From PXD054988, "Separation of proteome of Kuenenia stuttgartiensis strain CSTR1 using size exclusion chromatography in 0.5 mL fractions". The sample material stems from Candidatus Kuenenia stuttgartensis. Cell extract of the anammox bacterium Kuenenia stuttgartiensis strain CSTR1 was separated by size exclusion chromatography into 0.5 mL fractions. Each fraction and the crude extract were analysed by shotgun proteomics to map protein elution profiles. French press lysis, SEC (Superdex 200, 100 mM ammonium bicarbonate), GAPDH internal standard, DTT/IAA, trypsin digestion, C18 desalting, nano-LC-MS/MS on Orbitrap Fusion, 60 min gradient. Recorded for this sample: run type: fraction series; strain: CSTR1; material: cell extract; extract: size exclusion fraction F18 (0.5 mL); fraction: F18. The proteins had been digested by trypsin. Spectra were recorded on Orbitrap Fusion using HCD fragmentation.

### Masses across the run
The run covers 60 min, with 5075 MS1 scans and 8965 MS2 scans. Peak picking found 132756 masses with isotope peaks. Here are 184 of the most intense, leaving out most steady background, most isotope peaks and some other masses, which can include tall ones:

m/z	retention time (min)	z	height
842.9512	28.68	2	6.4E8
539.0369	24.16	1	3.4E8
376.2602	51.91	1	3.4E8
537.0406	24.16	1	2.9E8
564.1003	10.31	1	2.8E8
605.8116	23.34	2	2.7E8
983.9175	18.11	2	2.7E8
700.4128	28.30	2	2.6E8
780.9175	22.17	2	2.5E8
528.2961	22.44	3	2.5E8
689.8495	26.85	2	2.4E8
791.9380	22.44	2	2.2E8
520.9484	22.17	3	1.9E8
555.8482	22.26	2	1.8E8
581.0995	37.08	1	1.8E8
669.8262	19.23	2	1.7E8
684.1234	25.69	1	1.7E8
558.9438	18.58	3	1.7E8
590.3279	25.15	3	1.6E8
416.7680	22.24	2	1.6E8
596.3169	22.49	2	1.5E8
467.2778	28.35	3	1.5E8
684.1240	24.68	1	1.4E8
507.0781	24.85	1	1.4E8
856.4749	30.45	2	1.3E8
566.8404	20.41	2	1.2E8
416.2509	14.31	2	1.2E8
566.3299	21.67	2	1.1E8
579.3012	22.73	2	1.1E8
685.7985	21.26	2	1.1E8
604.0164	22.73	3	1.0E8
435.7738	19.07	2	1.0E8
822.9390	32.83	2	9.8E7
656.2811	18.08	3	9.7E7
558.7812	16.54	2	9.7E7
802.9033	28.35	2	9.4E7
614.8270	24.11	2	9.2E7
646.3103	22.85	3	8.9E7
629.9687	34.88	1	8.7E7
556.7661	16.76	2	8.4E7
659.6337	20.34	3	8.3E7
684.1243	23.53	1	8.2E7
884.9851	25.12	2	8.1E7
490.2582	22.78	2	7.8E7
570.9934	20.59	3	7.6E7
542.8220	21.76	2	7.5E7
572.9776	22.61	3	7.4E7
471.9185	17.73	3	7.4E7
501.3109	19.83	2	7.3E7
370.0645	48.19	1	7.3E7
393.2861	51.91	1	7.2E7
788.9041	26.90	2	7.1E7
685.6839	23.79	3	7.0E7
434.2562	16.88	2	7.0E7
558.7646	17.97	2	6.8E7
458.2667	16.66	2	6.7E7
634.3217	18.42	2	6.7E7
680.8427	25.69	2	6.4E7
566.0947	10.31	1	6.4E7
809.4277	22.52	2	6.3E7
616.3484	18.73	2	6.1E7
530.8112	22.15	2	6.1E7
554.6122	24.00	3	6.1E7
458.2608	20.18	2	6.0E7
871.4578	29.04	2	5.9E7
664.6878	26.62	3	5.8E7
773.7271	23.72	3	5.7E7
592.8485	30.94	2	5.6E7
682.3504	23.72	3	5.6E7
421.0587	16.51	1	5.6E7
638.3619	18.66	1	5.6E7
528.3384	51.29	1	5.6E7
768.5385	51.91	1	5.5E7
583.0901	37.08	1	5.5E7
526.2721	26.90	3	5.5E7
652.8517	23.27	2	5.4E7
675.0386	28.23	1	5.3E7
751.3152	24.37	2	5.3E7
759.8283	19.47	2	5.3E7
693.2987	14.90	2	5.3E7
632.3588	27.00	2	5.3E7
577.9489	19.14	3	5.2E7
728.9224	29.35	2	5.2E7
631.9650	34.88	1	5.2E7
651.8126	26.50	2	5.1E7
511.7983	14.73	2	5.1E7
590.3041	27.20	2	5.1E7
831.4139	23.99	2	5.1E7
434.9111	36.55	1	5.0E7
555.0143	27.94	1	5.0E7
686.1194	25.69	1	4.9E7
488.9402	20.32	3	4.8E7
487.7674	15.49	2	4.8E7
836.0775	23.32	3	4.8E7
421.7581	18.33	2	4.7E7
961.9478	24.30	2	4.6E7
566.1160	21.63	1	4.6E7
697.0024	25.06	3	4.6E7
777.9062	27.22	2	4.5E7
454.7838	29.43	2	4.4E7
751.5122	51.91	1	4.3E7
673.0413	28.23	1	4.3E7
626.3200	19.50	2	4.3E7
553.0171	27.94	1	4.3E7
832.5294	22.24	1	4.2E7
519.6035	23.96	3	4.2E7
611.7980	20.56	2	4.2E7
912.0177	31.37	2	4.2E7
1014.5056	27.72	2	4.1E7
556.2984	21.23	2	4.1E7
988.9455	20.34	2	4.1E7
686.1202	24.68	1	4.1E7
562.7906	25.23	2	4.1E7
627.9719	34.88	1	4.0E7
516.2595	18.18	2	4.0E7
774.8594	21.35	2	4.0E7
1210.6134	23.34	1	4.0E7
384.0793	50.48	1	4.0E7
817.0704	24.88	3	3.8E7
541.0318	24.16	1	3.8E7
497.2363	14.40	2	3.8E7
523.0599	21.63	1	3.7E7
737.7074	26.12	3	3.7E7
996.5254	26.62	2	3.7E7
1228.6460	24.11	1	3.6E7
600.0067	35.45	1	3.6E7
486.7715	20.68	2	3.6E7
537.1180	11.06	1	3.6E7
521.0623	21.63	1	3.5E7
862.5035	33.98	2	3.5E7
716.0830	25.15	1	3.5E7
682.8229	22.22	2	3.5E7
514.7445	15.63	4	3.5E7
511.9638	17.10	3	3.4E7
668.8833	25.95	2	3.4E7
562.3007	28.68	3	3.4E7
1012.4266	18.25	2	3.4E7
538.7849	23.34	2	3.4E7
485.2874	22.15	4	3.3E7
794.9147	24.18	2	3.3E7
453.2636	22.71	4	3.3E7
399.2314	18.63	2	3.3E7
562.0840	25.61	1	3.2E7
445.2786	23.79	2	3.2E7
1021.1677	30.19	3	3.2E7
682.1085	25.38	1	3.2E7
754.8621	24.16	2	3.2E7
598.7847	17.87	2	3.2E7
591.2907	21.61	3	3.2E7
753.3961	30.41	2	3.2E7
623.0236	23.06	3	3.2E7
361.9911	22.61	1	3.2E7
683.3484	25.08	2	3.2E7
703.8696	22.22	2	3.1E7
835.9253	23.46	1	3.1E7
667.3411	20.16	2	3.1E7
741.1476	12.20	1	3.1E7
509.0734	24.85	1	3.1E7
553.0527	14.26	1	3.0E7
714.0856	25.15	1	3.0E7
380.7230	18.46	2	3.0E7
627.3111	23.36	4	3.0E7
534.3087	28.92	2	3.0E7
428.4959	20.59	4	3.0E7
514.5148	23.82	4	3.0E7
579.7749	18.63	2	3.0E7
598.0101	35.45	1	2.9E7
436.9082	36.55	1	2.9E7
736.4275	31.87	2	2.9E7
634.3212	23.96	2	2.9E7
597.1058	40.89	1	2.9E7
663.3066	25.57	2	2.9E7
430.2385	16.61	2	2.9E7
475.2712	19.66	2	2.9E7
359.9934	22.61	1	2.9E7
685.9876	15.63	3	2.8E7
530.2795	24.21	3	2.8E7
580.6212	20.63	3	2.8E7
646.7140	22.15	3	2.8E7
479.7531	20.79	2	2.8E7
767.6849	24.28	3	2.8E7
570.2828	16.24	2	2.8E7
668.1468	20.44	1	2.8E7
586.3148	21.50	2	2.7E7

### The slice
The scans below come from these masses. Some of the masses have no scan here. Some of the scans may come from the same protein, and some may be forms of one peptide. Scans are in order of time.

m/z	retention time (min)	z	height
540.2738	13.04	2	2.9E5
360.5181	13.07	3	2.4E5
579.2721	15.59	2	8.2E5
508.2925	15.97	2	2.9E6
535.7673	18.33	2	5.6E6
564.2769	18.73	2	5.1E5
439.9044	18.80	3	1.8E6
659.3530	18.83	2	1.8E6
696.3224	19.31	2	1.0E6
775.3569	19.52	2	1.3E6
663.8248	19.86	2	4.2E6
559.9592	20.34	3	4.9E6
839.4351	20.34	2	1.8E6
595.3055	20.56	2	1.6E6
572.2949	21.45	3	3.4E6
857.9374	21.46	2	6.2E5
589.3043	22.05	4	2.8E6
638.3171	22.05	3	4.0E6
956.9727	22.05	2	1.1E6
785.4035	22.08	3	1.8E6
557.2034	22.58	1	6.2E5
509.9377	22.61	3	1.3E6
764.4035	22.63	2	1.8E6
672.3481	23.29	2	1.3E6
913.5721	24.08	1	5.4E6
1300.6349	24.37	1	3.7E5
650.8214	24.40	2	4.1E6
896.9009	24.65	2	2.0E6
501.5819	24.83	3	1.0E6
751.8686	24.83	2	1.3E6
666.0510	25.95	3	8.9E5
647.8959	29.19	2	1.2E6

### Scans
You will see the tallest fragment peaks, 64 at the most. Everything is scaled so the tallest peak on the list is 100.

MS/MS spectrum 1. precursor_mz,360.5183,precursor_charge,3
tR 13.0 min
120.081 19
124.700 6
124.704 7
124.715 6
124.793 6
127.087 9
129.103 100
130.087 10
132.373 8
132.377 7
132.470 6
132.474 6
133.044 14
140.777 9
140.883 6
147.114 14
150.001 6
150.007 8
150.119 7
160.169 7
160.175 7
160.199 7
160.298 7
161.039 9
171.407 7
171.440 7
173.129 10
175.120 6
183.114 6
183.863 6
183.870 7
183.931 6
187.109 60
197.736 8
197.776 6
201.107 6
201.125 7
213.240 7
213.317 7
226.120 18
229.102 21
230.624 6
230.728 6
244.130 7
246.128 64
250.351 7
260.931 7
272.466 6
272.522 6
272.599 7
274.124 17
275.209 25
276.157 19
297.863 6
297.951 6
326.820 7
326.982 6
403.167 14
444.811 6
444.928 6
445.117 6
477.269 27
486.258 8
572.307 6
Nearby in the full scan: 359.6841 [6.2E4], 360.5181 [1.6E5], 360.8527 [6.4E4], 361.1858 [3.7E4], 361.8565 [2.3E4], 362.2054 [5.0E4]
Marked peaks:
| m/z | ion |
|---|---|
| 147.114 | y1 |
| 275.209 | y2 |
| 477.269 | y4 |
| 274.124 | b2 |
| 403.167 | b3 |
| 129.103 | y1-H2O |
| 130.087 | y1-NH3 |
| 187.109 | y3-NH3++ |
| 230.624 | y4-NH3++ |
| 133.044 | a1 |
| 246.128 | a2 |
Peptide candidates:
#1 C(cam)IESISDKK [very strong]
Protein: Similar to NADH oxidase (kustd1906, Q1PZY3, Kuenenia stuttgartiensis)

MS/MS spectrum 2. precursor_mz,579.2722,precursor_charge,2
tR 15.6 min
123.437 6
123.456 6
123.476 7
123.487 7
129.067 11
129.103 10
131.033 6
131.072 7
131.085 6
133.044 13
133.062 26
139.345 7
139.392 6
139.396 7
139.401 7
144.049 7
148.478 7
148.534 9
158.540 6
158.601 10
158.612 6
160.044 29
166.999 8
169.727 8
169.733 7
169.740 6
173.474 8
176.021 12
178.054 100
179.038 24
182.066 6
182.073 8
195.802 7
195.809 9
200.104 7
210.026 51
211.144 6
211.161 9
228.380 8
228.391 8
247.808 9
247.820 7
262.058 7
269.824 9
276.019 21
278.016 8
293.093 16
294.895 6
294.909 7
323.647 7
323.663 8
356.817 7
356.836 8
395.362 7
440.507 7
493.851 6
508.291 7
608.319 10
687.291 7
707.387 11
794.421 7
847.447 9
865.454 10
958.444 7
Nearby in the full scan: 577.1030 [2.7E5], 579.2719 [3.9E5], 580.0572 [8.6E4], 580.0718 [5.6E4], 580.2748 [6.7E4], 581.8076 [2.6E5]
Marked peaks:
| m/z | ion |
|---|---|
| 133.062 | y1 |
| 293.093 | y2 |
| 687.291 | y6 |
| 958.444 | y9 |
| 129.067 | b2 |
| 200.104 | b3 |
| 608.319 | b7 |
| 707.387 | b8 |
| 794.421 | b9 |
| 865.454 | b10 |
| 847.447 | b10-H2O |
| 133.044 | imm(C(cam)) |
Peptide candidates:
#1 AGASAIHVSAC(cam)N [very strong]
Protein: Similar to NADH oxidase (kustd1906, Q1PZY3, Kuenenia stuttgartiensis)

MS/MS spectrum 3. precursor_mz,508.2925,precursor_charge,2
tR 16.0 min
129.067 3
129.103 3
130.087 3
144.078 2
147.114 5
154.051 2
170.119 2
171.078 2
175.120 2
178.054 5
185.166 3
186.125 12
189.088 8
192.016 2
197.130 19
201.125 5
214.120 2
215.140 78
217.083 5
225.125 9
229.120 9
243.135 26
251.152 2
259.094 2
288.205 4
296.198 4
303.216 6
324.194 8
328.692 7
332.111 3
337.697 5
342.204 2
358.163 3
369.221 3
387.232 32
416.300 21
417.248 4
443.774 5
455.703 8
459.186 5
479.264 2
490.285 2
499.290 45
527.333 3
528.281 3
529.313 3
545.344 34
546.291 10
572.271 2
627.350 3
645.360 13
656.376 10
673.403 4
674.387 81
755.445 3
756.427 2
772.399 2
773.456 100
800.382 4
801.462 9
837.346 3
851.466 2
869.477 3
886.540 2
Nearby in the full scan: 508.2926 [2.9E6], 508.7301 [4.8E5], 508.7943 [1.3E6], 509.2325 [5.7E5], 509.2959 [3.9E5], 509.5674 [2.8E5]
Marked peaks:
| m/z | ion |
|---|---|
| 147.114 | y1 |
| 303.216 | y2 |
| 416.300 | y3 |
| 545.344 | y4 |
| 674.387 | y5 |
| 337.697 | y5++ |
| 773.456 | y6 |
| 387.232 | y6++ |
| 886.540 | y7 |
| 443.774 | y7++ |
| 243.135 | b2 |
| 342.204 | b3 |
| 869.477 | b7 |
| 129.103 | y1-H2O |
| 130.087 | y1-NH3 |
| 527.333 | y4-H2O |
| 656.376 | y5-H2O |
| 328.692 | y5-H2O++ |
| 755.445 | y6-H2O |
| 756.427 | y6-NH3 |
| 225.125 | b2-H2O |
| 324.194 | b3-H2O |
| 851.466 | b7-H2O |
| 215.140 | a2 |
| 499.290 | precursor-H2O++ |
| 201.125 | int(VE-CO) |
| 229.120 | int(VE) |
| 259.094 | int(EE) |
| 358.163 | int(VEE) |
| 528.281 | int(EEIR) |
Peptide candidates:
#1 EIVEEIRK [very strong]
Protein: Similar to NADH oxidase (kustd1906, Q1PZY3, Kuenenia stuttgartiensis)
Probably mixed in: SEDIIHSES/2 at m/z 508.73, with b2 217.083, b3 332.111, y4 459.186, y5 572.271, y7 800.382

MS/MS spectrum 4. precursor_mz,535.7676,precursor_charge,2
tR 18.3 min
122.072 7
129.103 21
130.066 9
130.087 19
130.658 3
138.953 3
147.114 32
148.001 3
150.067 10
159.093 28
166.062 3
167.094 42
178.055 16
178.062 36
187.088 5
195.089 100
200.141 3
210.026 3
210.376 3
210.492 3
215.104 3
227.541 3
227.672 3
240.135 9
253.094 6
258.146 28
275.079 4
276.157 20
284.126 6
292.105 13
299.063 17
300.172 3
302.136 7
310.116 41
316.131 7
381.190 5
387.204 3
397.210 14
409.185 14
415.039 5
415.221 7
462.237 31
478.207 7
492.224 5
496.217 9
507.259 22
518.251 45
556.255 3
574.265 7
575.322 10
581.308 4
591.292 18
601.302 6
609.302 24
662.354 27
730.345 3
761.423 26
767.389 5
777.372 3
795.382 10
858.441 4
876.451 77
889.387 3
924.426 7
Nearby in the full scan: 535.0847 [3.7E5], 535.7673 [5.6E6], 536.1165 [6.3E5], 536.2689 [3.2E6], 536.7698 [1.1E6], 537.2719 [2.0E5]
Marked peaks:
| m/z | ion |
|---|---|
| 147.114 | y1 |
| 276.157 | y2 |
| 462.237 | y3 |
| 575.322 | y4 |
| 662.354 | y5 |
| 761.423 | y6 |
| 876.451 | y7 |
| 507.259 | y8++ |
| 195.089 | b2 |
| 310.116 | b3 |
| 409.185 | b4 |
| 496.217 | b5 |
| 609.302 | b6 |
| 795.382 | b7 |
| 924.426 | b8 |
| 129.103 | y1-H2O |
| 130.087 | y1-NH3 |
| 258.146 | y2-H2O |
| 858.441 | y7-H2O |
| 292.105 | b3-H2O |
| 478.207 | b5-H2O |
| 591.292 | b6-H2O |
| 777.372 | b7-H2O |
| 167.094 | a2 |
| 381.190 | a4 |
| 581.308 | a6 |
| 767.389 | a7 |
| 215.104 | int(DV) |
| 253.094 | int(HD) |
| 284.126 | int(DVS-H2O) |
| 300.172 | int(LW) |
| 302.136 | int(DVS) |
| 316.131 | int(WE) |
| 387.204 | int(SLW) |
| 415.221 | int(DVSL) |
| 159.093 | imm(W) |
Peptide candidates:
#1 GHDVSLWEK [very strong]
Protein: Similar to NADH oxidase (kustd1906, Q1PZY3, Kuenenia stuttgartiensis)

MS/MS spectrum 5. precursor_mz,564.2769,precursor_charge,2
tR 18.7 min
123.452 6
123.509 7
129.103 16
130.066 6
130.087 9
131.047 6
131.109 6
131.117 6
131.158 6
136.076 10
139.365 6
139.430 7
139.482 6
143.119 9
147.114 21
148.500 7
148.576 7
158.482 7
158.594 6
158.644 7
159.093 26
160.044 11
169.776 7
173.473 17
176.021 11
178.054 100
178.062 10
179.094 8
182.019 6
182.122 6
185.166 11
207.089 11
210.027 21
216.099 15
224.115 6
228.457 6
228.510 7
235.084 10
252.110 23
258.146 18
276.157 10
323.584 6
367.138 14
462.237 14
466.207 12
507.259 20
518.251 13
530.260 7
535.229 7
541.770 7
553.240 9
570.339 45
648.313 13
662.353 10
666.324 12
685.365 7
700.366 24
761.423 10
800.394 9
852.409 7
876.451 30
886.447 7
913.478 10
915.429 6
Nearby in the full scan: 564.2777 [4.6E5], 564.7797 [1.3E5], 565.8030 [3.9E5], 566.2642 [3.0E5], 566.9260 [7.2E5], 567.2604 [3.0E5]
Against scan 4, the neutral mass is about 57.02 Da heavier. Shared peaks include that scan's y1, y2, y3, y5, y6, y7 and y8++. Shifted by that mass: that scan's b2 to 252.110, b3 to 367.138, b4 to 466.207, b5 to 553.240, b6 to 666.324.
Marked peaks:
| m/z | ion |
|---|---|
| 147.114 | y1 |
| 276.157 | y2 |
| 462.237 | y3 |
| 662.353 | y5 |
| 761.423 | y6 |
| 876.451 | y7 |
| 507.259 | y8++ |
| 252.110 | b2 |
| 367.138 | b3 |
| 466.207 | b4 |
| 553.240 | b5 |
| 666.324 | b6 |
| 852.409 | b7 |
| 129.103 | y1-H2O |
| 130.087 | y1-NH3 |
| 258.146 | y2-H2O |
| 535.229 | b5-H2O |
| 648.313 | b6-H2O |
| 224.115 | a2 |
| 159.093 | imm(W) |
Peptide candidates:
#1 (cam)-GHDVSLWEK [moderate]
#2 GH(cam)DVSLWEK [very weak]
Protein: Similar to NADH oxidase (kustd1906, Q1PZY3, Kuenenia stuttgartiensis)

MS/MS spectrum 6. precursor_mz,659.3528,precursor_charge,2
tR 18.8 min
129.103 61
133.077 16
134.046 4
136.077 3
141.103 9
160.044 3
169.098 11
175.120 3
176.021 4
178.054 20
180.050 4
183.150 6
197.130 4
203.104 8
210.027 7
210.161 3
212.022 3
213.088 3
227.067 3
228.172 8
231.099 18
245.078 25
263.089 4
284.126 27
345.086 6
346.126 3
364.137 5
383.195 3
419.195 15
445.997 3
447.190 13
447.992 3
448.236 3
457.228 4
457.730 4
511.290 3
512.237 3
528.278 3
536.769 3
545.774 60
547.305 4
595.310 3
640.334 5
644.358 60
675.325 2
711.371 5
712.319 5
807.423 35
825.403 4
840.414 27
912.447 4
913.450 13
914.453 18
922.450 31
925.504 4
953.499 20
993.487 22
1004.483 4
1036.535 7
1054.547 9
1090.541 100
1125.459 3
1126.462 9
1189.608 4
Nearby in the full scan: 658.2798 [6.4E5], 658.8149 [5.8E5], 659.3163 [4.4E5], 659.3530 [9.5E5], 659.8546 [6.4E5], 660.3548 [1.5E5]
Marked peaks:
| m/z | ion |
|---|---|
| 175.120 | y1 |
| 448.236 | y3 |
| 547.305 | y4 |
| 644.358 | y5 |
| 807.423 | y6 |
| 922.450 | y7 |
| 993.487 | y8 |
| 1090.541 | y9 |
| 545.774 | y9++ |
| 1189.608 | y10 |
| 595.310 | y10++ |
| 228.172 | b2 |
| 511.290 | b5 |
| 536.769 | y9-H2O++ |
| 210.161 | b2-H2O |
| 141.103 | int(PA-CO) |
| 169.098 | int(PA) |
| 197.130 | int(VP) |
| 284.126 | int(PAD) |
| 383.195 | int(VPAD) |
| 447.190 | int(PADY) |
| 136.077 | imm(Y) |
Peptide candidates:
#1 KVPADYPVIC(cam)R [very strong]
Protein: Similar to NADH oxidase (kustd1906, Q1PZY3, Kuenenia stuttgartiensis)

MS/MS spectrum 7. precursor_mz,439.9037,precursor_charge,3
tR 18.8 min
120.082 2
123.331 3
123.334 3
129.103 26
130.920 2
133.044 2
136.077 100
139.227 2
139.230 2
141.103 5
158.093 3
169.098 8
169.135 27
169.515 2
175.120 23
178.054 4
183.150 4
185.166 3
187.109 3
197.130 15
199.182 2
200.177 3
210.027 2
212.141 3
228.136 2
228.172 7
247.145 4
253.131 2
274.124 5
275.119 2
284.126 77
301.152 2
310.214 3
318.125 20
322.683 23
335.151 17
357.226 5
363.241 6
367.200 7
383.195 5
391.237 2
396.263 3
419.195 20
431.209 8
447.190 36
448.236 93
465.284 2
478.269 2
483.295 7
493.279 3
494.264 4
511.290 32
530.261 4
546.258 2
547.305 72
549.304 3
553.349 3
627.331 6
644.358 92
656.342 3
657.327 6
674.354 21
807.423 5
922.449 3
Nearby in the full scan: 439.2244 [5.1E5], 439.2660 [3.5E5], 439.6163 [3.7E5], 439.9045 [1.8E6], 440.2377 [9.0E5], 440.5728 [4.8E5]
The same neutral mass as scan 6, at another charge and at about the same time. The peaks in common include that scan's b2, b5, y1, y3, y4, y5, y6 and y7.
Marked peaks:
| m/z | ion |
|---|---|
| 175.120 | y1 |
| 335.151 | y2 |
| 448.236 | y3 |
| 547.305 | y4 |
| 644.358 | y5 |
| 322.683 | y5++ |
| 807.423 | y6 |
| 922.449 | y7 |
| 228.172 | b2 |
| 396.263 | b4 |
| 511.290 | b5 |
| 674.354 | b6 |
| 158.093 | y1-NH3 |
| 318.125 | y2-NH3 |
| 431.209 | y3-NH3 |
| 627.331 | y5-NH3 |
| 493.279 | b5-H2O |
| 494.264 | b5-NH3 |
| 247.145 | b5-H2O++ |
| 656.342 | b6-H2O |
| 657.327 | b6-NH3 |
| 200.177 | a2 |
| 483.295 | a5 |
| 141.103 | int(PA-CO) |
| 169.098 | int(PA) |
| 169.135 | int(VP-CO) |
| 197.130 | int(VP) |
| 274.124 | int(IC(cam)) |
| 284.126 | int(PAD) |
| 310.214 | int(PVI) |
| 383.195 | int(VPAD) |
| 447.190 | int(PADY) |
| 133.044 | imm(C(cam)) |
| 136.077 | imm(Y) |
Peptide candidates:
#1 KVPADYPVIC(cam)R [very strong]
Protein: Similar to NADH oxidase (kustd1906, Q1PZY3, Kuenenia stuttgartiensis)

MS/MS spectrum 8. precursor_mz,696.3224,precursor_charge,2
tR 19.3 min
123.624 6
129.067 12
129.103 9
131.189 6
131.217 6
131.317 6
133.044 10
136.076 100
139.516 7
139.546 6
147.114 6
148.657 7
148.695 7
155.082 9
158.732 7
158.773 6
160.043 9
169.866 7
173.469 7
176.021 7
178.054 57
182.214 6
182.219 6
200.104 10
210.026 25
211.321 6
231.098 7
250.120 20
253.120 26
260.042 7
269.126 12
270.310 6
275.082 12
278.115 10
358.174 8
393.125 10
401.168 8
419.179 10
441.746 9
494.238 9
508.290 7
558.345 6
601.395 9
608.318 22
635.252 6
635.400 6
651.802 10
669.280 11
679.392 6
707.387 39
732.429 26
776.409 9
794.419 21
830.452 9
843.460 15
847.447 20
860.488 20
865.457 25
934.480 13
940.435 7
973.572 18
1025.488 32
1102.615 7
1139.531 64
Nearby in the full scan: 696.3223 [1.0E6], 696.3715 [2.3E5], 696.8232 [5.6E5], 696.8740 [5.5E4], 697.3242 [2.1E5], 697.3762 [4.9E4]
Against scan 2, this peptide measures about 234.10 Da heavier. Shared peaks include scan 2's b2, b3, b7, b8, b9 and b10.
Marked peaks:
| m/z | ion |
|---|---|
| 253.120 | y2 |
| 129.067 | b2 |
| 200.104 | b3 |
| 358.174 | b5 |
| 608.318 | b7 |
| 707.387 | b8 |
| 794.419 | b9 |
| 865.457 | b10 |
| 1025.488 | b11 |
| 1139.531 | b12 |
| 651.802 | b13++ |
| 269.126 | b4-H2O |
| 776.409 | b9-H2O |
| 847.447 | b10-H2O |
| 679.392 | a8 |
| 250.120 | int(NY-CO) |
| 275.082 | int(C(cam)N) |
| 278.115 | int(NY) |
| 133.044 | imm(C(cam)) |
| 136.076 | imm(Y) |
Peptide candidates:
#1 AGASAIHVSAC(cam)NYA [very strong]
Protein: Similar to NADH oxidase (kustd1906, Q1PZY3, Kuenenia stuttgartiensis)

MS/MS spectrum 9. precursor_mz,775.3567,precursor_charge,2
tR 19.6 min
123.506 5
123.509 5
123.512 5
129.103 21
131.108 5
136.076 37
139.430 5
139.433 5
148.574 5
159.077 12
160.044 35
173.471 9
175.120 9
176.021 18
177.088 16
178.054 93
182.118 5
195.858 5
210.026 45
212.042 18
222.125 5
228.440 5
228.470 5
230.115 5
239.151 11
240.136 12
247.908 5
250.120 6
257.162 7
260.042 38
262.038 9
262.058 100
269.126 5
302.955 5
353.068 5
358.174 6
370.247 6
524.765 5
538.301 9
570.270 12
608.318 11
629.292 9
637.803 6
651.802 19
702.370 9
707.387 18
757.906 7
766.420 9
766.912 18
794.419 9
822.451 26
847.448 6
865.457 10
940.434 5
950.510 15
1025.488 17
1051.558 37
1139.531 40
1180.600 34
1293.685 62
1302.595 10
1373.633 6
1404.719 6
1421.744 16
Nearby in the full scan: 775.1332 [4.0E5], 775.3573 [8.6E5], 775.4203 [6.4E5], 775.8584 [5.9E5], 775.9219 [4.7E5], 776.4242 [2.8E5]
Against scan 8, the neutral mass is about 158.07 Da heavier. Recurring here: that scan's b5, b7, b8, b9, b10, b11, b12 and b13++.
Marked peaks:
| m/z | ion |
|---|---|
| 177.088 | y2 |
| 358.174 | b5 |
| 608.318 | b7 |
| 707.387 | b8 |
| 794.419 | b9 |
| 865.457 | b10 |
| 1025.488 | b11 |
| 1139.531 | b12 |
| 570.270 | b12++ |
| 1302.595 | b13 |
| 651.802 | b13++ |
| 1373.633 | b14 |
| 159.077 | y2-H2O |
| 230.115 | y3-H2O |
| 269.126 | b4-H2O |
| 847.448 | b10-H2O |
| 766.420 | a9 |
| 136.076 | imm(Y) |
Peptide candidates:
#1 AGASAIHVSAC(cam)NYASA [very strong]
Protein: Similar to NADH oxidase (kustd1906, Q1PZY3, Kuenenia stuttgartiensis)

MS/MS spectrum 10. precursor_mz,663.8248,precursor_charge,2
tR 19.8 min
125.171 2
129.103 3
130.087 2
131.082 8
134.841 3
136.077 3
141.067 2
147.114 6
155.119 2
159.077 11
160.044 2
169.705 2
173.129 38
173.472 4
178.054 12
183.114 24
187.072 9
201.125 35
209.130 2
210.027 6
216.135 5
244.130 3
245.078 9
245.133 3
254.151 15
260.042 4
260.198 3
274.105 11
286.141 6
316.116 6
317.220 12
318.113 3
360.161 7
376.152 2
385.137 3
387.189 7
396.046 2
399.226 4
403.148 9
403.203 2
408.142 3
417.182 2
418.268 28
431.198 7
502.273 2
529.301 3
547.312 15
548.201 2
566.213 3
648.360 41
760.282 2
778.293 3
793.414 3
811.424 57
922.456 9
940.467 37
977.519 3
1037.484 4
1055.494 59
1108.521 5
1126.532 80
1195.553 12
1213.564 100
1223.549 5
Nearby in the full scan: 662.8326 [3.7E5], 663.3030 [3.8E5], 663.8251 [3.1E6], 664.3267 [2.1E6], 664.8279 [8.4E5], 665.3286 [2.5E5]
Marked peaks:
| m/z | ion |
|---|---|
| 147.114 | y1 |
| 260.198 | y2 |
| 317.220 | y3 |
| 418.268 | y4 |
| 547.312 | y5 |
| 648.360 | y6 |
| 811.424 | y7 |
| 940.467 | y8 |
| 1055.494 | y9 |
| 1126.532 | y10 |
| 1213.564 | y11 |
| 201.125 | b2 |
| 387.189 | b4 |
| 129.103 | y1-H2O |
| 130.087 | y1-NH3 |
| 529.301 | y5-H2O |
| 793.414 | y7-H2O |
| 922.456 | y8-H2O |
| 1037.484 | y9-H2O |
| 1108.521 | y10-H2O |
| 1195.553 | y11-H2O |
| 183.114 | b2-H2O |
| 254.151 | b3-H2O |
| 173.129 | a2 |
| 131.082 | int(SA-CO) |
| 141.067 | int(SA-H2O) |
| 159.077 | int(SA) |
| 187.072 | int(AD) |
| 245.078 | int(DE) |
| 274.105 | int(SAD) |
| 316.116 | int(ADE) |
| 403.148 | int(SADE) |
| 408.142 | int(DEY) |
| 136.077 | imm(Y) |
Peptide candidates:
#1 ISADEYTETGLK [very strong]
Protein: Similar to NADH oxidase (kustd1906, Q1PZY3, Kuenenia stuttgartiensis)

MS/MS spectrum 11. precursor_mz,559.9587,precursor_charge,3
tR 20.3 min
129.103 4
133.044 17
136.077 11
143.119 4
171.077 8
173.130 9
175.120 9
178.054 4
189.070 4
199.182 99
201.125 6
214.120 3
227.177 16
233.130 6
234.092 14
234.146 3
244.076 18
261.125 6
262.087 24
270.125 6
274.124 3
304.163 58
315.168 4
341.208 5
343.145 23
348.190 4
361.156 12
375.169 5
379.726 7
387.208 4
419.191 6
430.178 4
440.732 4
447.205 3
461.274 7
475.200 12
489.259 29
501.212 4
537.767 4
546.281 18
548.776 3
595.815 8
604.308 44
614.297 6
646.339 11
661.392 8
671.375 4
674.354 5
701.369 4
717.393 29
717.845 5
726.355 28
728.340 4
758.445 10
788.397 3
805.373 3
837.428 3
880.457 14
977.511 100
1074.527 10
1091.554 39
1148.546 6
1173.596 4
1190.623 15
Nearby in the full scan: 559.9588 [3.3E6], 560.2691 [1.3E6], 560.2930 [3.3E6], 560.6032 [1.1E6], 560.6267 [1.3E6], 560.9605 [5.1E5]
Marked peaks:
| m/z | ion |
|---|---|
| 175.120 | y1 |
| 304.163 | y2 |
| 419.191 | y3 |
| 604.308 | y5 |
| 717.393 | y6 |
| 880.457 | y7 |
| 440.732 | y7++ |
| 977.511 | y8 |
| 489.259 | y8++ |
| 1091.554 | y9 |
| 546.281 | y9++ |
| 1190.623 | y10 |
| 595.815 | y10++ |
| 646.339 | y11++ |
| 726.355 | y12++ |
| 227.177 | b2 |
| 387.208 | b3 |
| 701.369 | b6 |
| 1074.527 | y9-NH3 |
| 537.767 | y9-NH3++ |
| 1173.596 | y10-NH3 |
| 717.845 | y12-NH3++ |
| 199.182 | a2 |
| 173.130 | int(TV-CO) |
| 201.125 | int(TV) |
| 214.120 | int(VN) |
| 233.130 | int(PY-CO) |
| 234.092 | int(C(cam)T-CO) |
| 244.076 | int(C(cam)T-H2O) |
| 261.125 | int(PY) |
| 262.087 | int(C(cam)T) |
| 274.124 | int(IC(cam)) |
| 315.168 | int(TVN) |
| 343.145 | int(C(cam)TV-H2O) |
| 361.156 | int(C(cam)TV) |
| 375.169 | int(IC(cam)T) |
| 475.200 | int(C(cam)TVN) |
| 674.354 | int(PYIGKD) |
| 133.044 | imm(C(cam)) |
| 136.077 | imm(Y) |
Peptide candidates:
#1 LIC(cam)TVNPYIGKDER [very strong]
Protein: Similar to NADH oxidase (kustd1906, Q1PZY3, Kuenenia stuttgartiensis)

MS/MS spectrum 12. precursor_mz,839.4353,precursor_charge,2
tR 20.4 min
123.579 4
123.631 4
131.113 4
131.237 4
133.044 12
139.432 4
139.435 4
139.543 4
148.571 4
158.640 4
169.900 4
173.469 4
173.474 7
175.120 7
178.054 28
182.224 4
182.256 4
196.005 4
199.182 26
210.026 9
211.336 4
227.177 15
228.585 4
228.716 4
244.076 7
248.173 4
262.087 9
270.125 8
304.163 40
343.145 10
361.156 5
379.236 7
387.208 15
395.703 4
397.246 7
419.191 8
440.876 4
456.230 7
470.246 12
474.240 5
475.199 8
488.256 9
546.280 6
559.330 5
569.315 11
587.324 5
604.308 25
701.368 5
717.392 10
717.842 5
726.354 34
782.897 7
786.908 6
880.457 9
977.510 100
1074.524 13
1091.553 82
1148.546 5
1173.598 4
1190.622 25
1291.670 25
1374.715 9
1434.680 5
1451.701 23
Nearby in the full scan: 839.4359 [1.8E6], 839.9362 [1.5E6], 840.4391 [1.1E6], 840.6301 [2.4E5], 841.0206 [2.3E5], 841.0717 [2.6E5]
Same neutral mass as scan 11, at another charge and at about the same time. Shared peaks include that scan's y5, y6, y7, y8, y9, y9++, y10 and y12++.
Marked peaks:
| m/z | ion |
|---|---|
| 175.120 | y1 |
| 304.163 | y2 |
| 419.191 | y3 |
| 604.308 | y5 |
| 717.392 | y6 |
| 880.457 | y7 |
| 977.510 | y8 |
| 1091.553 | y9 |
| 546.280 | y9++ |
| 1190.622 | y10 |
| 1291.670 | y11 |
| 1451.701 | y12 |
| 726.354 | y12++ |
| 782.897 | y13++ |
| 227.177 | b2 |
| 387.208 | b3 |
| 488.256 | b4 |
| 587.324 | b5 |
| 701.368 | b6 |
| 1374.715 | b12 |
| 1074.524 | y9-NH3 |
| 1173.598 | y10-NH3 |
| 1434.680 | y12-NH3 |
| 717.842 | y12-NH3++ |
| 470.246 | b4-H2O |
| 569.315 | b5-H2O |
| 199.182 | a2 |
| 559.330 | a5 |
| 244.076 | int(C(cam)T-H2O) |
| 262.087 | int(C(cam)T) |
| 343.145 | int(C(cam)TV-H2O) |
| 361.156 | int(C(cam)TV) |
| 474.240 | int(IC(cam)TV) |
| 475.199 | int(C(cam)TVN) |
| 133.044 | imm(C(cam)) |
Peptide candidates:
#1 LIC(cam)TVNPYIGKDER [very strong]
Protein: Similar to NADH oxidase (kustd1906, Q1PZY3, Kuenenia stuttgartiensis)

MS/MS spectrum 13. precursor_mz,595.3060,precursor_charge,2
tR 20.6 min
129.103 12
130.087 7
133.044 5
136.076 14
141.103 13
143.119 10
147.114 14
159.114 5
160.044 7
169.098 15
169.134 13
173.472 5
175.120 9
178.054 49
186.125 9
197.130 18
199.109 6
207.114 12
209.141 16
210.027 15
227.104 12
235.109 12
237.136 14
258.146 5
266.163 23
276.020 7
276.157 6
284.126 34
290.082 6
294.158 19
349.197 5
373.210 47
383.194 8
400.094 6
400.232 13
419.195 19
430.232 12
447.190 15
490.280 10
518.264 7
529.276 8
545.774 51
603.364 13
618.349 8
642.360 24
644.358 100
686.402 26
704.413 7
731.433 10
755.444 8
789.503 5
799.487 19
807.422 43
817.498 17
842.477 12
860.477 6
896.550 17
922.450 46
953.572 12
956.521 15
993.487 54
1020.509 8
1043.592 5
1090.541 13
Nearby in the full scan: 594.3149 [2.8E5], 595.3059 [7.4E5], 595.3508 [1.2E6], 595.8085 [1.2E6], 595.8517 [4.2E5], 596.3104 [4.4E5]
Compared with scan 7, the neutral mass is about 128.09 Da lighter. Recurring here: scan 7's y1, y5, y6 and y7. Moved by the same mass: scan 7's b5 to 383.194 (b4 here).
Marked peaks:
| m/z | ion |
|---|---|
| 175.120 | y1 |
| 644.358 | y5 |
| 807.422 | y6 |
| 922.450 | y7 |
| 993.487 | y8 |
| 1090.541 | y9 |
| 545.774 | y9++ |
| 197.130 | b2 |
| 383.194 | b4 |
| 169.134 | a2 |
| 284.126 | int(PAD) |
| 447.190 | int(PADY) |
| 133.044 | imm(C(cam)) |
| 136.076 | imm(Y) |
Peptide candidates:
#1 VPADYPVIC(cam)R [very strong]
Protein: Similar to NADH oxidase (kustd1906, Q1PZY3, Kuenenia stuttgartiensis)
Probably mixed in: AYNSLLEPQR/2 at m/z 595.81, with b2 235.109, y3 400.232, y4 529.276, y5 642.360, y6 755.444, y7 842.477, y8 956.521

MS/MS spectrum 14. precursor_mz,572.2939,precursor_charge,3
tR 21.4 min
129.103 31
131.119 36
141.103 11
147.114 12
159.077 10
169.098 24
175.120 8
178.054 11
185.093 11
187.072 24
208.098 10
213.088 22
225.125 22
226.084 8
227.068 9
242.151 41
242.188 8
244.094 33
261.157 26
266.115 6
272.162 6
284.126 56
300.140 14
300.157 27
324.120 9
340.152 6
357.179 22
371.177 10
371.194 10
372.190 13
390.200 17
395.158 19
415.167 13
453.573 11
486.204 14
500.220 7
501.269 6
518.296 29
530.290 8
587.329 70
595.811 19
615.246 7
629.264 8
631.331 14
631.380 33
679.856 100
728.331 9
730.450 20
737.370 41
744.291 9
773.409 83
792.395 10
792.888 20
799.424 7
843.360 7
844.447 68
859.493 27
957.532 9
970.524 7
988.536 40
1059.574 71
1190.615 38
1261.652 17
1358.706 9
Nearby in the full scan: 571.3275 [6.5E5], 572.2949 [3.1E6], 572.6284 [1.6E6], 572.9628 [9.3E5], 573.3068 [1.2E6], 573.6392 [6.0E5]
Marked peaks:
| m/z | ion |
|---|---|
| 147.114 | y1 |
| 261.157 | y2 |
| 390.200 | y3 |
| 518.296 | y4 |
| 631.380 | y5 |
| 730.450 | y6 |
| 859.493 | y7 |
| 988.536 | y8 |
| 1059.574 | y9 |
| 530.290 | y9++ |
| 1190.615 | y10 |
| 595.811 | y10++ |
| 1261.652 | y11 |
| 631.331 | y11++ |
| 1358.706 | y12 |
| 679.856 | y12++ |
| 453.573 | y12+++ |
| 737.370 | y13++ |
| 242.151 | b2 |
| 357.179 | b3 |
| 129.103 | y1-H2O |
| 372.190 | y3-H2O |
| 501.269 | y4-NH3 |
| 970.524 | y8-H2O |
| 792.395 | y14-H2O++ |
| 792.888 | y14-NH3++ |
| 225.125 | b2-NH3 |
| 340.152 | b3-NH3 |
| 141.103 | int(PA-CO) |
| 169.098 | int(PA) |
| 185.093 | int(DP-CO) |
| 213.088 | int(DP) |
| 242.188 | int(LK) |
| 244.094 | int(QD) |
| 284.126 | int(DPA) |
| 300.140 | int(PAM) |
| 371.177 | int(PAMA) |
| 415.167 | int(DPAM) |
| 500.220 | int(PAMAE) |
| 629.264 | int(PAMAEE) |
Peptide candidates:
#1 IQDPAMAEEVLKENK [very strong]
Protein: Similar to NADH oxidase (kustd1906, Q1PZY3, Kuenenia stuttgartiensis)

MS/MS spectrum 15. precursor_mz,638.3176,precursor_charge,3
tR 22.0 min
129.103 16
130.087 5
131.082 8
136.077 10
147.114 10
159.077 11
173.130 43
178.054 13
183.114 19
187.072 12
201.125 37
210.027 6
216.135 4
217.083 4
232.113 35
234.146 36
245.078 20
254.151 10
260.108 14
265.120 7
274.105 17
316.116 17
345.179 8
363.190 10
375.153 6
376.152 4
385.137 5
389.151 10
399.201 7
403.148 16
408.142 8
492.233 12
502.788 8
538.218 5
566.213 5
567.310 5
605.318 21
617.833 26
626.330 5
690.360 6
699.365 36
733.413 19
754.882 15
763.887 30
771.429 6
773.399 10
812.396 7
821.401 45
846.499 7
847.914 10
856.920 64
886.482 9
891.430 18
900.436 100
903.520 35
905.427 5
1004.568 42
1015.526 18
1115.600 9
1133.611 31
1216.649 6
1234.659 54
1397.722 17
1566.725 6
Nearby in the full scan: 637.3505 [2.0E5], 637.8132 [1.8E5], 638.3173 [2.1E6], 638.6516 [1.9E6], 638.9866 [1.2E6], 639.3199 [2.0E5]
Relative to scan 10, this peptide measures about 586.30 Da heavier. Recurring here: scan 10's b2 and y1. Moved by the same mass: scan 10's y2 to 846.499 (y7 here), y3 to 903.520 (y8 here), y4 to 1004.568 (y9 here), y5 to 1133.611 (y10 here), y6 to 1234.659 (y11 here).
Marked peaks:
| m/z | ion |
|---|---|
| 147.114 | y1 |
| 234.146 | y2 |
| 363.190 | y3 |
| 492.233 | y4 |
| 605.318 | y5 |
| 733.413 | y6 |
| 846.499 | y7 |
| 903.520 | y8 |
| 1004.568 | y9 |
| 502.788 | y9++ |
| 1133.611 | y10 |
| 567.310 | y10++ |
| 1234.659 | y11 |
| 617.833 | y11++ |
| 1397.722 | y12 |
| 699.365 | y12++ |
| 763.887 | y13++ |
| 821.401 | y14++ |
| 856.920 | y15++ |
| 900.436 | y16++ |
| 201.125 | b2 |
| 129.103 | y1-H2O |
| 130.087 | y1-NH3 |
| 216.135 | y2-H2O |
| 345.179 | y3-H2O |
| 1115.600 | y10-H2O |
| 1216.649 | y11-H2O |
| 690.360 | y12-H2O++ |
| 754.882 | y13-H2O++ |
| 812.396 | y14-H2O++ |
| 847.914 | y15-H2O++ |
| 891.430 | y16-H2O++ |
| 183.114 | b2-H2O |
| 254.151 | b3-H2O |
| 173.130 | a2 |
| 131.082 | int(SA-CO) |
| 159.077 | int(SA) |
| 187.072 | int(AD) |
| 217.083 | int(ES) |
| 245.078 | int(DE) |
| 265.120 | int(YT) |
| 274.105 | int(SAD) |
| 316.116 | int(ADE) |
| 403.148 | int(SADE) |
| 408.142 | int(DEY) |
| 136.077 | imm(Y) |
Peptide candidates:
#1 ISADEYTETGLKLEESK [very strong]
Protein: Similar to NADH oxidase (kustd1906, Q1PZY3, Kuenenia stuttgartiensis)

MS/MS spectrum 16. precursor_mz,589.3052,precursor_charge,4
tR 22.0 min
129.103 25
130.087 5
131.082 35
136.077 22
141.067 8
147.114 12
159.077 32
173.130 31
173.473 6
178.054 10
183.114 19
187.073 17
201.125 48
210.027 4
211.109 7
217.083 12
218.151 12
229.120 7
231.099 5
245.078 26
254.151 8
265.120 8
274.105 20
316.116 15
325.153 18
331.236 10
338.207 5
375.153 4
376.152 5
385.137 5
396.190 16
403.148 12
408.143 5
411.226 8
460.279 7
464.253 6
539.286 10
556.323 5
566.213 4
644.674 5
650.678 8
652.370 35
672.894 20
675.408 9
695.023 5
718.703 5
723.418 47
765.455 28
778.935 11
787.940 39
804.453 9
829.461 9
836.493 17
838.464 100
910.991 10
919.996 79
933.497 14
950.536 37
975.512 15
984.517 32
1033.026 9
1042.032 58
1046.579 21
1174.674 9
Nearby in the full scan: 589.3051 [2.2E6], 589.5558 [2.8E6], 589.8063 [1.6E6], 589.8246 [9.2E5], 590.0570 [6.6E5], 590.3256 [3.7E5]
Compared with scan 15, this peptide measures about 441.26 Da heavier. Shared peaks include that scan's b2 and y1. Shifted by that mass: scan 15's y2 to 675.408 (y6 here), y3 to 804.453 (y7 here), y4 to 933.497 (y8 here), y5 to 1046.579 (y9 here), y6 to 1174.674 (y10 here).
Marked peaks:
| m/z | ion |
|---|---|
| 147.114 | y1 |
| 218.151 | y2 |
| 331.236 | y3 |
| 460.279 | y4 |
| 675.408 | y6 |
| 338.207 | y6++ |
| 804.453 | y7 |
| 933.497 | y8 |
| 1046.579 | y9 |
| 1174.674 | y10 |
| 672.894 | y12++ |
| 723.418 | y13++ |
| 787.940 | y14++ |
| 838.464 | y15++ |
| 919.996 | y16++ |
| 984.517 | y17++ |
| 1042.032 | y18++ |
| 695.023 | y18+++ |
| 718.703 | y19+++ |
| 201.125 | b2 |
| 129.103 | y1-H2O |
| 130.087 | y1-NH3 |
| 778.935 | y14-H2O++ |
| 829.461 | y15-H2O++ |
| 910.991 | y16-H2O++ |
| 975.512 | y17-H2O++ |
| 1033.026 | y18-H2O++ |
| 183.114 | b2-H2O |
| 254.151 | b3-H2O |
| 173.130 | a2 |
| 131.082 | int(SA-CO) |
| 141.067 | int(SA-H2O) |
| 159.077 | int(SA) |
| 187.073 | int(AD) |
| 217.083 | int(ES) |
| 231.099 | int(TE) |
| 245.078 | int(DE) |
| 265.120 | int(YT) |
| 274.105 | int(SAD) |
| 316.116 | int(ADE) |
| 403.148 | int(SADE) |
| 408.143 | int(DEY) |
| 136.077 | imm(Y) |
Peptide candidates:
#1 ISADEYTETGLKLEESKEIAK [very strong]
Protein: Similar to NADH oxidase (kustd1906, Q1PZY3, Kuenenia stuttgartiensis)

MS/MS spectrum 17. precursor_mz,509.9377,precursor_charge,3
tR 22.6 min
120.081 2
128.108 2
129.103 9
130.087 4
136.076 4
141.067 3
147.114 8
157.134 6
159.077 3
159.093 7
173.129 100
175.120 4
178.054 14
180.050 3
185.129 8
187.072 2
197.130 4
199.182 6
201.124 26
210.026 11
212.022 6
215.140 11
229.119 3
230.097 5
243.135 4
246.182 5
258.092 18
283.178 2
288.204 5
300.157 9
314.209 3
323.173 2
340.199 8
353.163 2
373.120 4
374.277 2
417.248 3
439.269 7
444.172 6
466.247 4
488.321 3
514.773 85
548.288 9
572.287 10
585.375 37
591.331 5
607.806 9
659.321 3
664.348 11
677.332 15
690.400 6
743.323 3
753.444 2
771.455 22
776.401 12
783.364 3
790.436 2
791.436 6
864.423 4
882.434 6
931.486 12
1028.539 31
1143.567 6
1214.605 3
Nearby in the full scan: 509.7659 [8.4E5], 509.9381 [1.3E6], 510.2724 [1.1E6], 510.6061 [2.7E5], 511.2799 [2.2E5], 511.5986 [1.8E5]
Marked peaks:
| m/z | ion |
|---|---|
| 147.114 | y1 |
| 246.182 | y2 |
| 374.277 | y3 |
| 488.321 | y4 |
| 585.375 | y5 |
| 771.455 | y6 |
| 931.486 | y7 |
| 466.247 | y7++ |
| 1028.539 | y8 |
| 514.773 | y8++ |
| 1143.567 | y9 |
| 572.287 | y9++ |
| 1214.605 | y10 |
| 607.806 | y10++ |
| 664.348 | y11++ |
| 201.124 | b2 |
| 314.209 | b3 |
| 129.103 | y1-H2O |
| 130.087 | y1-NH3 |
| 173.129 | a2 |
| 157.134 | int(IA-CO) |
| 159.077 | int(AD-CO) |
| 185.129 | int(IA) |
| 187.072 | int(AD) |
| 230.097 | int(PC(cam)-CO) |
| 258.092 | int(PC(cam)) |
| 300.157 | int(IAD) |
| 340.199 | int(PNK) |
| 373.120 | int(DPC(cam)) |
| 439.269 | int(PNKV) |
| 444.172 | int(PC(cam)W) |
| 783.364 | int(PC(cam)WPNK) |
| 159.093 | imm(W) |
Peptide candidates:
#1 SLIADPC(cam)WPNKVK [very strong]
Protein: Similar to NADH oxidase (kustd1906, Q1PZY3, Kuenenia stuttgartiensis)

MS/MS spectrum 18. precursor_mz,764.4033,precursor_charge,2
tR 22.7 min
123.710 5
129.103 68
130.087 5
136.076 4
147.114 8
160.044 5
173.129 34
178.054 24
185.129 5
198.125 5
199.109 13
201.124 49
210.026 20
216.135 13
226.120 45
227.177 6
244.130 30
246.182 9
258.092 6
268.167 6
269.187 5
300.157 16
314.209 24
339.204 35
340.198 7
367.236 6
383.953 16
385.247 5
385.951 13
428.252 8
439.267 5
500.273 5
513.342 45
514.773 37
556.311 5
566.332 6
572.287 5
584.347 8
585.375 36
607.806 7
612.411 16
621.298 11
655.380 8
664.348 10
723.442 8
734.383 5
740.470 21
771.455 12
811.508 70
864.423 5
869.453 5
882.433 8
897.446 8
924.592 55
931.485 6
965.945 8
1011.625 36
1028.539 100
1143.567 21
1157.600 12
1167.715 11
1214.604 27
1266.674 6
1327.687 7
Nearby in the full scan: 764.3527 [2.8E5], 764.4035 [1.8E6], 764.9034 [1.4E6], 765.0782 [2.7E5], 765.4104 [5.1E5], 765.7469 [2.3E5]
The same neutral mass as scan 17, in a different charge state and at about the same time. Recurring here: scan 17's y7, y8, y8++, y9, y9++, y10, y10++ and y11++.
Marked peaks:
| m/z | ion |
|---|---|
| 147.114 | y1 |
| 246.182 | y2 |
| 585.375 | y5 |
| 771.455 | y6 |
| 931.485 | y7 |
| 1028.539 | y8 |
| 514.773 | y8++ |
| 1143.567 | y9 |
| 572.287 | y9++ |
| 1214.604 | y10 |
| 607.806 | y10++ |
| 1327.687 | y11 |
| 664.348 | y11++ |
| 201.124 | b2 |
| 314.209 | b3 |
| 385.247 | b4 |
| 500.273 | b5 |
| 129.103 | y1-H2O |
| 130.087 | y1-NH3 |
| 367.236 | b4-H2O |
| 173.129 | a2 |
| 300.157 | int(IAD) |
| 340.198 | int(PNK) |
| 439.267 | int(PNKV) |
Peptide candidates:
#1 SLIADPC(cam)WPNKVK [very strong]
Protein: Similar to NADH oxidase (kustd1906, Q1PZY3, Kuenenia stuttgartiensis)

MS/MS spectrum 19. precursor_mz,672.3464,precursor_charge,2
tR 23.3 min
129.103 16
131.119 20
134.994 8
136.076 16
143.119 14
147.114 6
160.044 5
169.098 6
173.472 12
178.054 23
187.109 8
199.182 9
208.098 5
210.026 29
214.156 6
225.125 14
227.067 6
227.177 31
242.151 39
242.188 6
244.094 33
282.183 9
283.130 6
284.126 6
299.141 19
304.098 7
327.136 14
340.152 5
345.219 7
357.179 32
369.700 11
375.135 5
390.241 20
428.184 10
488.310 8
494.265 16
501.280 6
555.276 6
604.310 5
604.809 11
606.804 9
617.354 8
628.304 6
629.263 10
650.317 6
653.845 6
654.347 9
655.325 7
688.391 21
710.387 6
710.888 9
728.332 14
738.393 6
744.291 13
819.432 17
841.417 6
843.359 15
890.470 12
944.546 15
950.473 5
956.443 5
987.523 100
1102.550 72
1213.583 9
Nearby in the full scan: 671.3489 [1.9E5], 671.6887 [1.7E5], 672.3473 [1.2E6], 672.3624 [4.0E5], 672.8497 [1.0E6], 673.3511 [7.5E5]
Relative to scan 14, this peptide measures about 371.18 Da lighter. Recurring here: that scan's b2, b3 and y1. Shifted by that mass: that scan's y7 to 488.310 (y4 here), y8 to 617.354 (y5 here), y9 to 688.391 (y6 here), y10 to 819.432 (y7 here), y11 to 890.470 (y8 here).
Marked peaks:
| m/z | ion |
|---|---|
| 147.114 | y1 |
| 488.310 | y4 |
| 617.354 | y5 |
| 688.391 | y6 |
| 819.432 | y7 |
| 890.470 | y8 |
| 987.523 | y9 |
| 494.265 | y9++ |
| 1102.550 | y10 |
| 242.151 | b2 |
| 357.179 | b3 |
| 129.103 | y1-H2O |
| 242.188 | y2-H2O |
| 1213.583 | y11-NH3 |
| 606.804 | y11-H2O++ |
| 225.125 | b2-NH3 |
| 340.152 | b3-NH3 |
| 214.156 | a2 |
| 169.098 | int(PA) |
| 244.094 | int(QD) |
| 284.126 | int(DPA) |
| 629.263 | int(PAMAEE) |
Peptide candidates:
#1 IQDPAMAEEVLK [very strong]
Protein: Similar to NADH oxidase (kustd1906, Q1PZY3, Kuenenia stuttgartiensis)

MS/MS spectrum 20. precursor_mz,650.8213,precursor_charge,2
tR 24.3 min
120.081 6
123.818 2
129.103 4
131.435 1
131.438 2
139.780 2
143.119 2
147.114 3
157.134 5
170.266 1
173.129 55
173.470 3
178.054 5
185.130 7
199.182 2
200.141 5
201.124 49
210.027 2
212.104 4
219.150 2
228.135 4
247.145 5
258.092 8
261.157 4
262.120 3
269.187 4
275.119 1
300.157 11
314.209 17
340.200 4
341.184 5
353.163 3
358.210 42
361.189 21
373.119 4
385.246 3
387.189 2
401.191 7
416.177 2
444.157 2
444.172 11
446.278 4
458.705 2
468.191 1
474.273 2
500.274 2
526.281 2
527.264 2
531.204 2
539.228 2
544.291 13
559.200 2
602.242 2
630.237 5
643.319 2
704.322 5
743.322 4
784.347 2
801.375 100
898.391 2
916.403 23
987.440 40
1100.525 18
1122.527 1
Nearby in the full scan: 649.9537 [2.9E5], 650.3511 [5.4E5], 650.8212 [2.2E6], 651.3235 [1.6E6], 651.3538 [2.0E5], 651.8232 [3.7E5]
Compared with scan 17, the neutral mass is about 227.16 Da lighter. The peaks in common include scan 17's b2, b3 and y1. Shifted by that mass: that scan's y4 to 261.157 (y2 here), y5 to 358.210 (y3 here), y6 to 544.291 (y4 here), y7 to 704.322 (y5 here), y8 to 801.375 (y6 here).
Marked peaks:
| m/z | ion |
|---|---|
| 147.114 | y1 |
| 261.157 | y2 |
| 358.210 | y3 |
| 544.291 | y4 |
| 704.322 | y5 |
| 801.375 | y6 |
| 401.191 | y6++ |
| 916.403 | y7 |
| 458.705 | y7++ |
| 987.440 | y8 |
| 1100.525 | y9 |
| 201.124 | b2 |
| 314.209 | b3 |
| 385.246 | b4 |
| 500.274 | b5 |
| 129.103 | y1-H2O |
| 340.200 | y3-H2O |
| 341.184 | y3-NH3 |
| 526.281 | y4-H2O |
| 527.264 | y4-NH3 |
| 784.347 | y6-NH3 |
| 898.391 | y7-H2O |
| 173.129 | a2 |
| 157.134 | int(IA-CO) |
| 185.130 | int(IA) |
| 212.104 | int(PN) |
| 258.092 | int(PC(cam)) |
| 300.157 | int(IAD) |
| 373.119 | int(DPC(cam)) |
| 444.157 | int(ADPC(cam)) |
| 444.172 | int(PC(cam)W) |
| 559.200 | int(DPC(cam)W) |
Peptide candidates:
#1 SLIADPC(cam)WPNK [very strong]
Protein: Similar to NADH oxidase (kustd1906, Q1PZY3, Kuenenia stuttgartiensis)

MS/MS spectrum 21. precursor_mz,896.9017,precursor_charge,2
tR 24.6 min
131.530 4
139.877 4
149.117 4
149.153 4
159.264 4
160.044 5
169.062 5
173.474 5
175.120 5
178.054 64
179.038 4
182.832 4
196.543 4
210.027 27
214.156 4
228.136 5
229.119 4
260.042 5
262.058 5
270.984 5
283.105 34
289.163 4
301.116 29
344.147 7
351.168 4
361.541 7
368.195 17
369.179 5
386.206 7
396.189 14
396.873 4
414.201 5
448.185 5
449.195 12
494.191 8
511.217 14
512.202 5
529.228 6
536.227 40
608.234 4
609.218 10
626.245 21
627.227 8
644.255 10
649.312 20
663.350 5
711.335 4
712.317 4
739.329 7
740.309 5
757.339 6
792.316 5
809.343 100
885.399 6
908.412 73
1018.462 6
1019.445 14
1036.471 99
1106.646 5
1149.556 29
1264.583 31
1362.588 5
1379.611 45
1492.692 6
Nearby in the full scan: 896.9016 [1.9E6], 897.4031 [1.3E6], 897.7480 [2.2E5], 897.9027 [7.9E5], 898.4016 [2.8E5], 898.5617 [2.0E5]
Marked peaks:
| m/z | ion |
|---|---|
| 175.120 | y1 |
| 289.163 | y2 |
| 449.195 | y3 |
| 536.227 | y4 |
| 649.312 | y5 |
| 809.343 | y6 |
| 908.412 | y7 |
| 1036.471 | y8 |
| 1149.556 | y9 |
| 1264.583 | y10 |
| 1379.611 | y11 |
| 1492.692 | y12 |
| 301.116 | b3 |
| 414.201 | b4 |
| 529.228 | b5 |
| 644.255 | b6 |
| 757.339 | b7 |
| 885.399 | b8 |
| 792.316 | y6-NH3 |
| 1018.462 | y8-H2O |
| 1019.445 | y8-NH3 |
| 1362.588 | y11-NH3 |
| 169.062 | b2-H2O |
| 283.105 | b3-H2O |
| 396.189 | b4-H2O |
| 511.217 | b5-H2O |
| 512.202 | b5-NH3 |
| 626.245 | b6-H2O |
| 627.227 | b6-NH3 |
| 739.329 | b7-H2O |
| 740.309 | b7-NH3 |
| 386.206 | a4 |
| 228.136 | int(NL) |
| 229.119 | int(LD) |
| 344.147 | int(LDD) |
Peptide candidates:
#1 EGNLDDIQVC(cam)LSC(cam)NR [very strong]
Protein: Similar to NADH oxidase (kustd1906, Q1PZY3, Kuenenia stuttgartiensis)

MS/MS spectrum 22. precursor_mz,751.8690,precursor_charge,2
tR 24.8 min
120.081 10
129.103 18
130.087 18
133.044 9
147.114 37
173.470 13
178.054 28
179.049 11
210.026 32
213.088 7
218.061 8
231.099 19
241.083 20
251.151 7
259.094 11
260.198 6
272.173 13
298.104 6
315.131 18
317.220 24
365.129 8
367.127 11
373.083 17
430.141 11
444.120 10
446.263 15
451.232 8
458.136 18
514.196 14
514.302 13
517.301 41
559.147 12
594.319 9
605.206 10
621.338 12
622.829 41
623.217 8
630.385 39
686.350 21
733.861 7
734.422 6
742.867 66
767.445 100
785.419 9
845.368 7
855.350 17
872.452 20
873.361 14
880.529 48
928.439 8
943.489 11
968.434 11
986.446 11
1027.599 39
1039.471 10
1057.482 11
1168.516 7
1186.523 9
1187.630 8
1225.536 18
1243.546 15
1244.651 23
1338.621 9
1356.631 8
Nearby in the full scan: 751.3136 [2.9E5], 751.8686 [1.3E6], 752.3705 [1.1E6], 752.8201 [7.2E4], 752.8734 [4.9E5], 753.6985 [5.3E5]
Marked peaks:
| m/z | ion |
|---|---|
| 147.114 | y1 |
| 260.198 | y2 |
| 317.220 | y3 |
| 446.263 | y4 |
| 517.301 | y5 |
| 630.385 | y6 |
| 767.445 | y7 |
| 880.529 | y8 |
| 1027.599 | y9 |
| 514.302 | y9++ |
| 1187.630 | y10 |
| 594.319 | y10++ |
| 1244.651 | y11 |
| 622.829 | y11++ |
| 259.094 | b2 |
| 623.217 | b5 |
| 873.361 | b7 |
| 986.446 | b8 |
| 1057.482 | b9 |
| 1186.523 | b10 |
| 1243.546 | b11 |
| 1356.631 | b12 |
| 129.103 | y1-H2O |
| 130.087 | y1-NH3 |
| 241.083 | b2-H2O |
| 298.104 | b3-H2O |
| 458.136 | b4-H2O |
| 605.206 | b5-H2O |
| 855.350 | b7-H2O |
| 968.434 | b8-H2O |
| 1039.471 | b9-H2O |
| 1168.516 | b10-H2O |
| 1225.536 | b11-H2O |
| 1338.621 | b12-H2O |
| 231.099 | a2 |
| 845.368 | a7 |
| 742.867 | precursor-H2O++ |
| 218.061 | int(GC(cam)) |
| 251.151 | int(IH) |
| 365.129 | int(GC(cam)F) |
| 451.232 | int(HLAE) |
| 120.081 | imm(F) |
| 133.044 | imm(C(cam)) |
Peptide candidates:
#1 EEGC(cam)FIHLAEGIK [very strong]
Protein: Similar to NADH oxidase (kustd1906, Q1PZY3, Kuenenia stuttgartiensis)

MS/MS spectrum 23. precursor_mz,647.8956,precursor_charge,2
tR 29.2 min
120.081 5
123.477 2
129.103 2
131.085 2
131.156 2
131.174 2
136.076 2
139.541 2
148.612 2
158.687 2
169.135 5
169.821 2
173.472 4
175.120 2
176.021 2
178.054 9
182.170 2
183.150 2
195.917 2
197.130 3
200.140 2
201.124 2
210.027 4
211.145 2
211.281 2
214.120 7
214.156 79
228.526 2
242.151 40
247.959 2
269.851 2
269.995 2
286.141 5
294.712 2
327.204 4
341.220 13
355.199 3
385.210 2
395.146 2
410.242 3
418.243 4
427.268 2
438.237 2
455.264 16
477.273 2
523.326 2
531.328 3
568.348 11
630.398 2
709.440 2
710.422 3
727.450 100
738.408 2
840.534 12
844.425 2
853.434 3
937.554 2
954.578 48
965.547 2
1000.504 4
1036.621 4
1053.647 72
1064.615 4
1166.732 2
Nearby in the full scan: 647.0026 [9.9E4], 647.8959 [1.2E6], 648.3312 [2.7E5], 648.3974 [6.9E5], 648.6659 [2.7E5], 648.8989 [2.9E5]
Marked peaks:
| m/z | ion |
|---|---|
| 175.120 | y1 |
| 418.243 | y4 |
| 531.328 | y5 |
| 630.398 | y6 |
| 727.450 | y7 |
| 840.534 | y8 |
| 954.578 | y9 |
| 1053.647 | y10 |
| 1166.732 | y11 |
| 242.151 | b2 |
| 341.220 | b3 |
| 455.264 | b4 |
| 568.348 | b5 |
| 709.440 | y7-H2O |
| 710.422 | y7-NH3 |
| 937.554 | y9-NH3 |
| 1036.621 | y10-NH3 |
| 438.237 | b4-NH3 |
| 214.156 | a2 |
| 427.268 | a4 |
| 169.135 | int(PV-CO) |
| 183.150 | int(IP-CO) |
| 197.130 | int(PV) |
| 201.124 | int(LS) |
| 211.145 | int(IP) |
| 214.120 | int(VN) |
| 327.204 | int(IVN) |
Peptide candidates:
#1 (cam)-AIVNIPVLSVGR [strong]
Protein: Similar to NADH oxidase (kustd1906, Q1PZY3, Kuenenia stuttgartiensis)

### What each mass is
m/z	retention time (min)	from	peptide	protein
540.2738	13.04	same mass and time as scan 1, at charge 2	C(cam)IESISDKK	Similar to NADH oxidase (Q1PZY3)
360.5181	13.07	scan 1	C(cam)IESISDKK	Similar to NADH oxidase (Q1PZY3)
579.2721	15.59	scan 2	AGASAIHVSAC(cam)N	Similar to NADH oxidase (Q1PZY3)
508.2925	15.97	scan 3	EIVEEIRK	Similar to NADH oxidase (Q1PZY3)
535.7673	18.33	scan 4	GHDVSLWEK	Similar to NADH oxidase (Q1PZY3)
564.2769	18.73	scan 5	(cam)-GHDVSLWEK (site uncertain)	Similar to NADH oxidase (Q1PZY3)
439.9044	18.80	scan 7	KVPADYPVIC(cam)R	Similar to NADH oxidase (Q1PZY3)
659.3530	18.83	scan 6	KVPADYPVIC(cam)R	Similar to NADH oxidase (Q1PZY3)
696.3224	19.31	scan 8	AGASAIHVSAC(cam)NYA	Similar to NADH oxidase (Q1PZY3)
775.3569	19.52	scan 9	AGASAIHVSAC(cam)NYASA	Similar to NADH oxidase (Q1PZY3)
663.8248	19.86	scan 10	ISADEYTETGLK	Similar to NADH oxidase (Q1PZY3)
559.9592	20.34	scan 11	LIC(cam)TVNPYIGKDER	Similar to NADH oxidase (Q1PZY3)
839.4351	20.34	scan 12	LIC(cam)TVNPYIGKDER	Similar to NADH oxidase (Q1PZY3)
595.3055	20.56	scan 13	VPADYPVIC(cam)R	Similar to NADH oxidase (Q1PZY3)
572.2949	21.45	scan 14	IQDPAMAEEVLKENK	Similar to NADH oxidase (Q1PZY3)
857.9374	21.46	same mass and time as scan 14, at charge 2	IQDPAMAEEVLKENK	Similar to NADH oxidase (Q1PZY3)
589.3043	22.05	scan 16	ISADEYTETGLKLEESKEIAK	Similar to NADH oxidase (Q1PZY3)
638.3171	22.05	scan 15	ISADEYTETGLKLEESK	Similar to NADH oxidase (Q1PZY3)
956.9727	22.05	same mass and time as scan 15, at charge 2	ISADEYTETGLKLEESK	Similar to NADH oxidase (Q1PZY3)
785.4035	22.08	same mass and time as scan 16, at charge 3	ISADEYTETGLKLEESKEIAK	Similar to NADH oxidase (Q1PZY3)
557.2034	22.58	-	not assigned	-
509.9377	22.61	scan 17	SLIADPC(cam)WPNKVK	Similar to NADH oxidase (Q1PZY3)
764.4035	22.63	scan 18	SLIADPC(cam)WPNKVK	Similar to NADH oxidase (Q1PZY3)
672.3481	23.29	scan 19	IQDPAMAEEVLK	Similar to NADH oxidase (Q1PZY3)
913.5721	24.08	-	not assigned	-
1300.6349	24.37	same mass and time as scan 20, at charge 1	SLIADPC(cam)WPNK	Similar to NADH oxidase (Q1PZY3)
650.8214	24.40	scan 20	SLIADPC(cam)WPNK	Similar to NADH oxidase (Q1PZY3)
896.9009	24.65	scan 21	EGNLDDIQVC(cam)LSC(cam)NR	Similar to NADH oxidase (Q1PZY3)
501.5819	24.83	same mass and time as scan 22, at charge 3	EEGC(cam)FIHLAEGIK	Similar to NADH oxidase (Q1PZY3)
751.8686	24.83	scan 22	EEGC(cam)FIHLAEGIK	Similar to NADH oxidase (Q1PZY3)
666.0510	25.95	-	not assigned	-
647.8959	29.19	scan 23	(cam)-AIVNIPVLSVGR	Similar to NADH oxidase (Q1PZY3)

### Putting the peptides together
- Scans 1, 2, 3, 4, 5, 6, 7, 8, 9, 10, 11, 12, 13, 14, 15, 16, 17, 18, 19, 20, 21, 22 and 23: 19 peptides of Similar to NADH oxidase (kustd1906, Q1PZY3, Kuenenia stuttgartiensis). These scans cover residues 221-260, 265-280, 290-329, 338-388 and 420-428 of its 659 residues.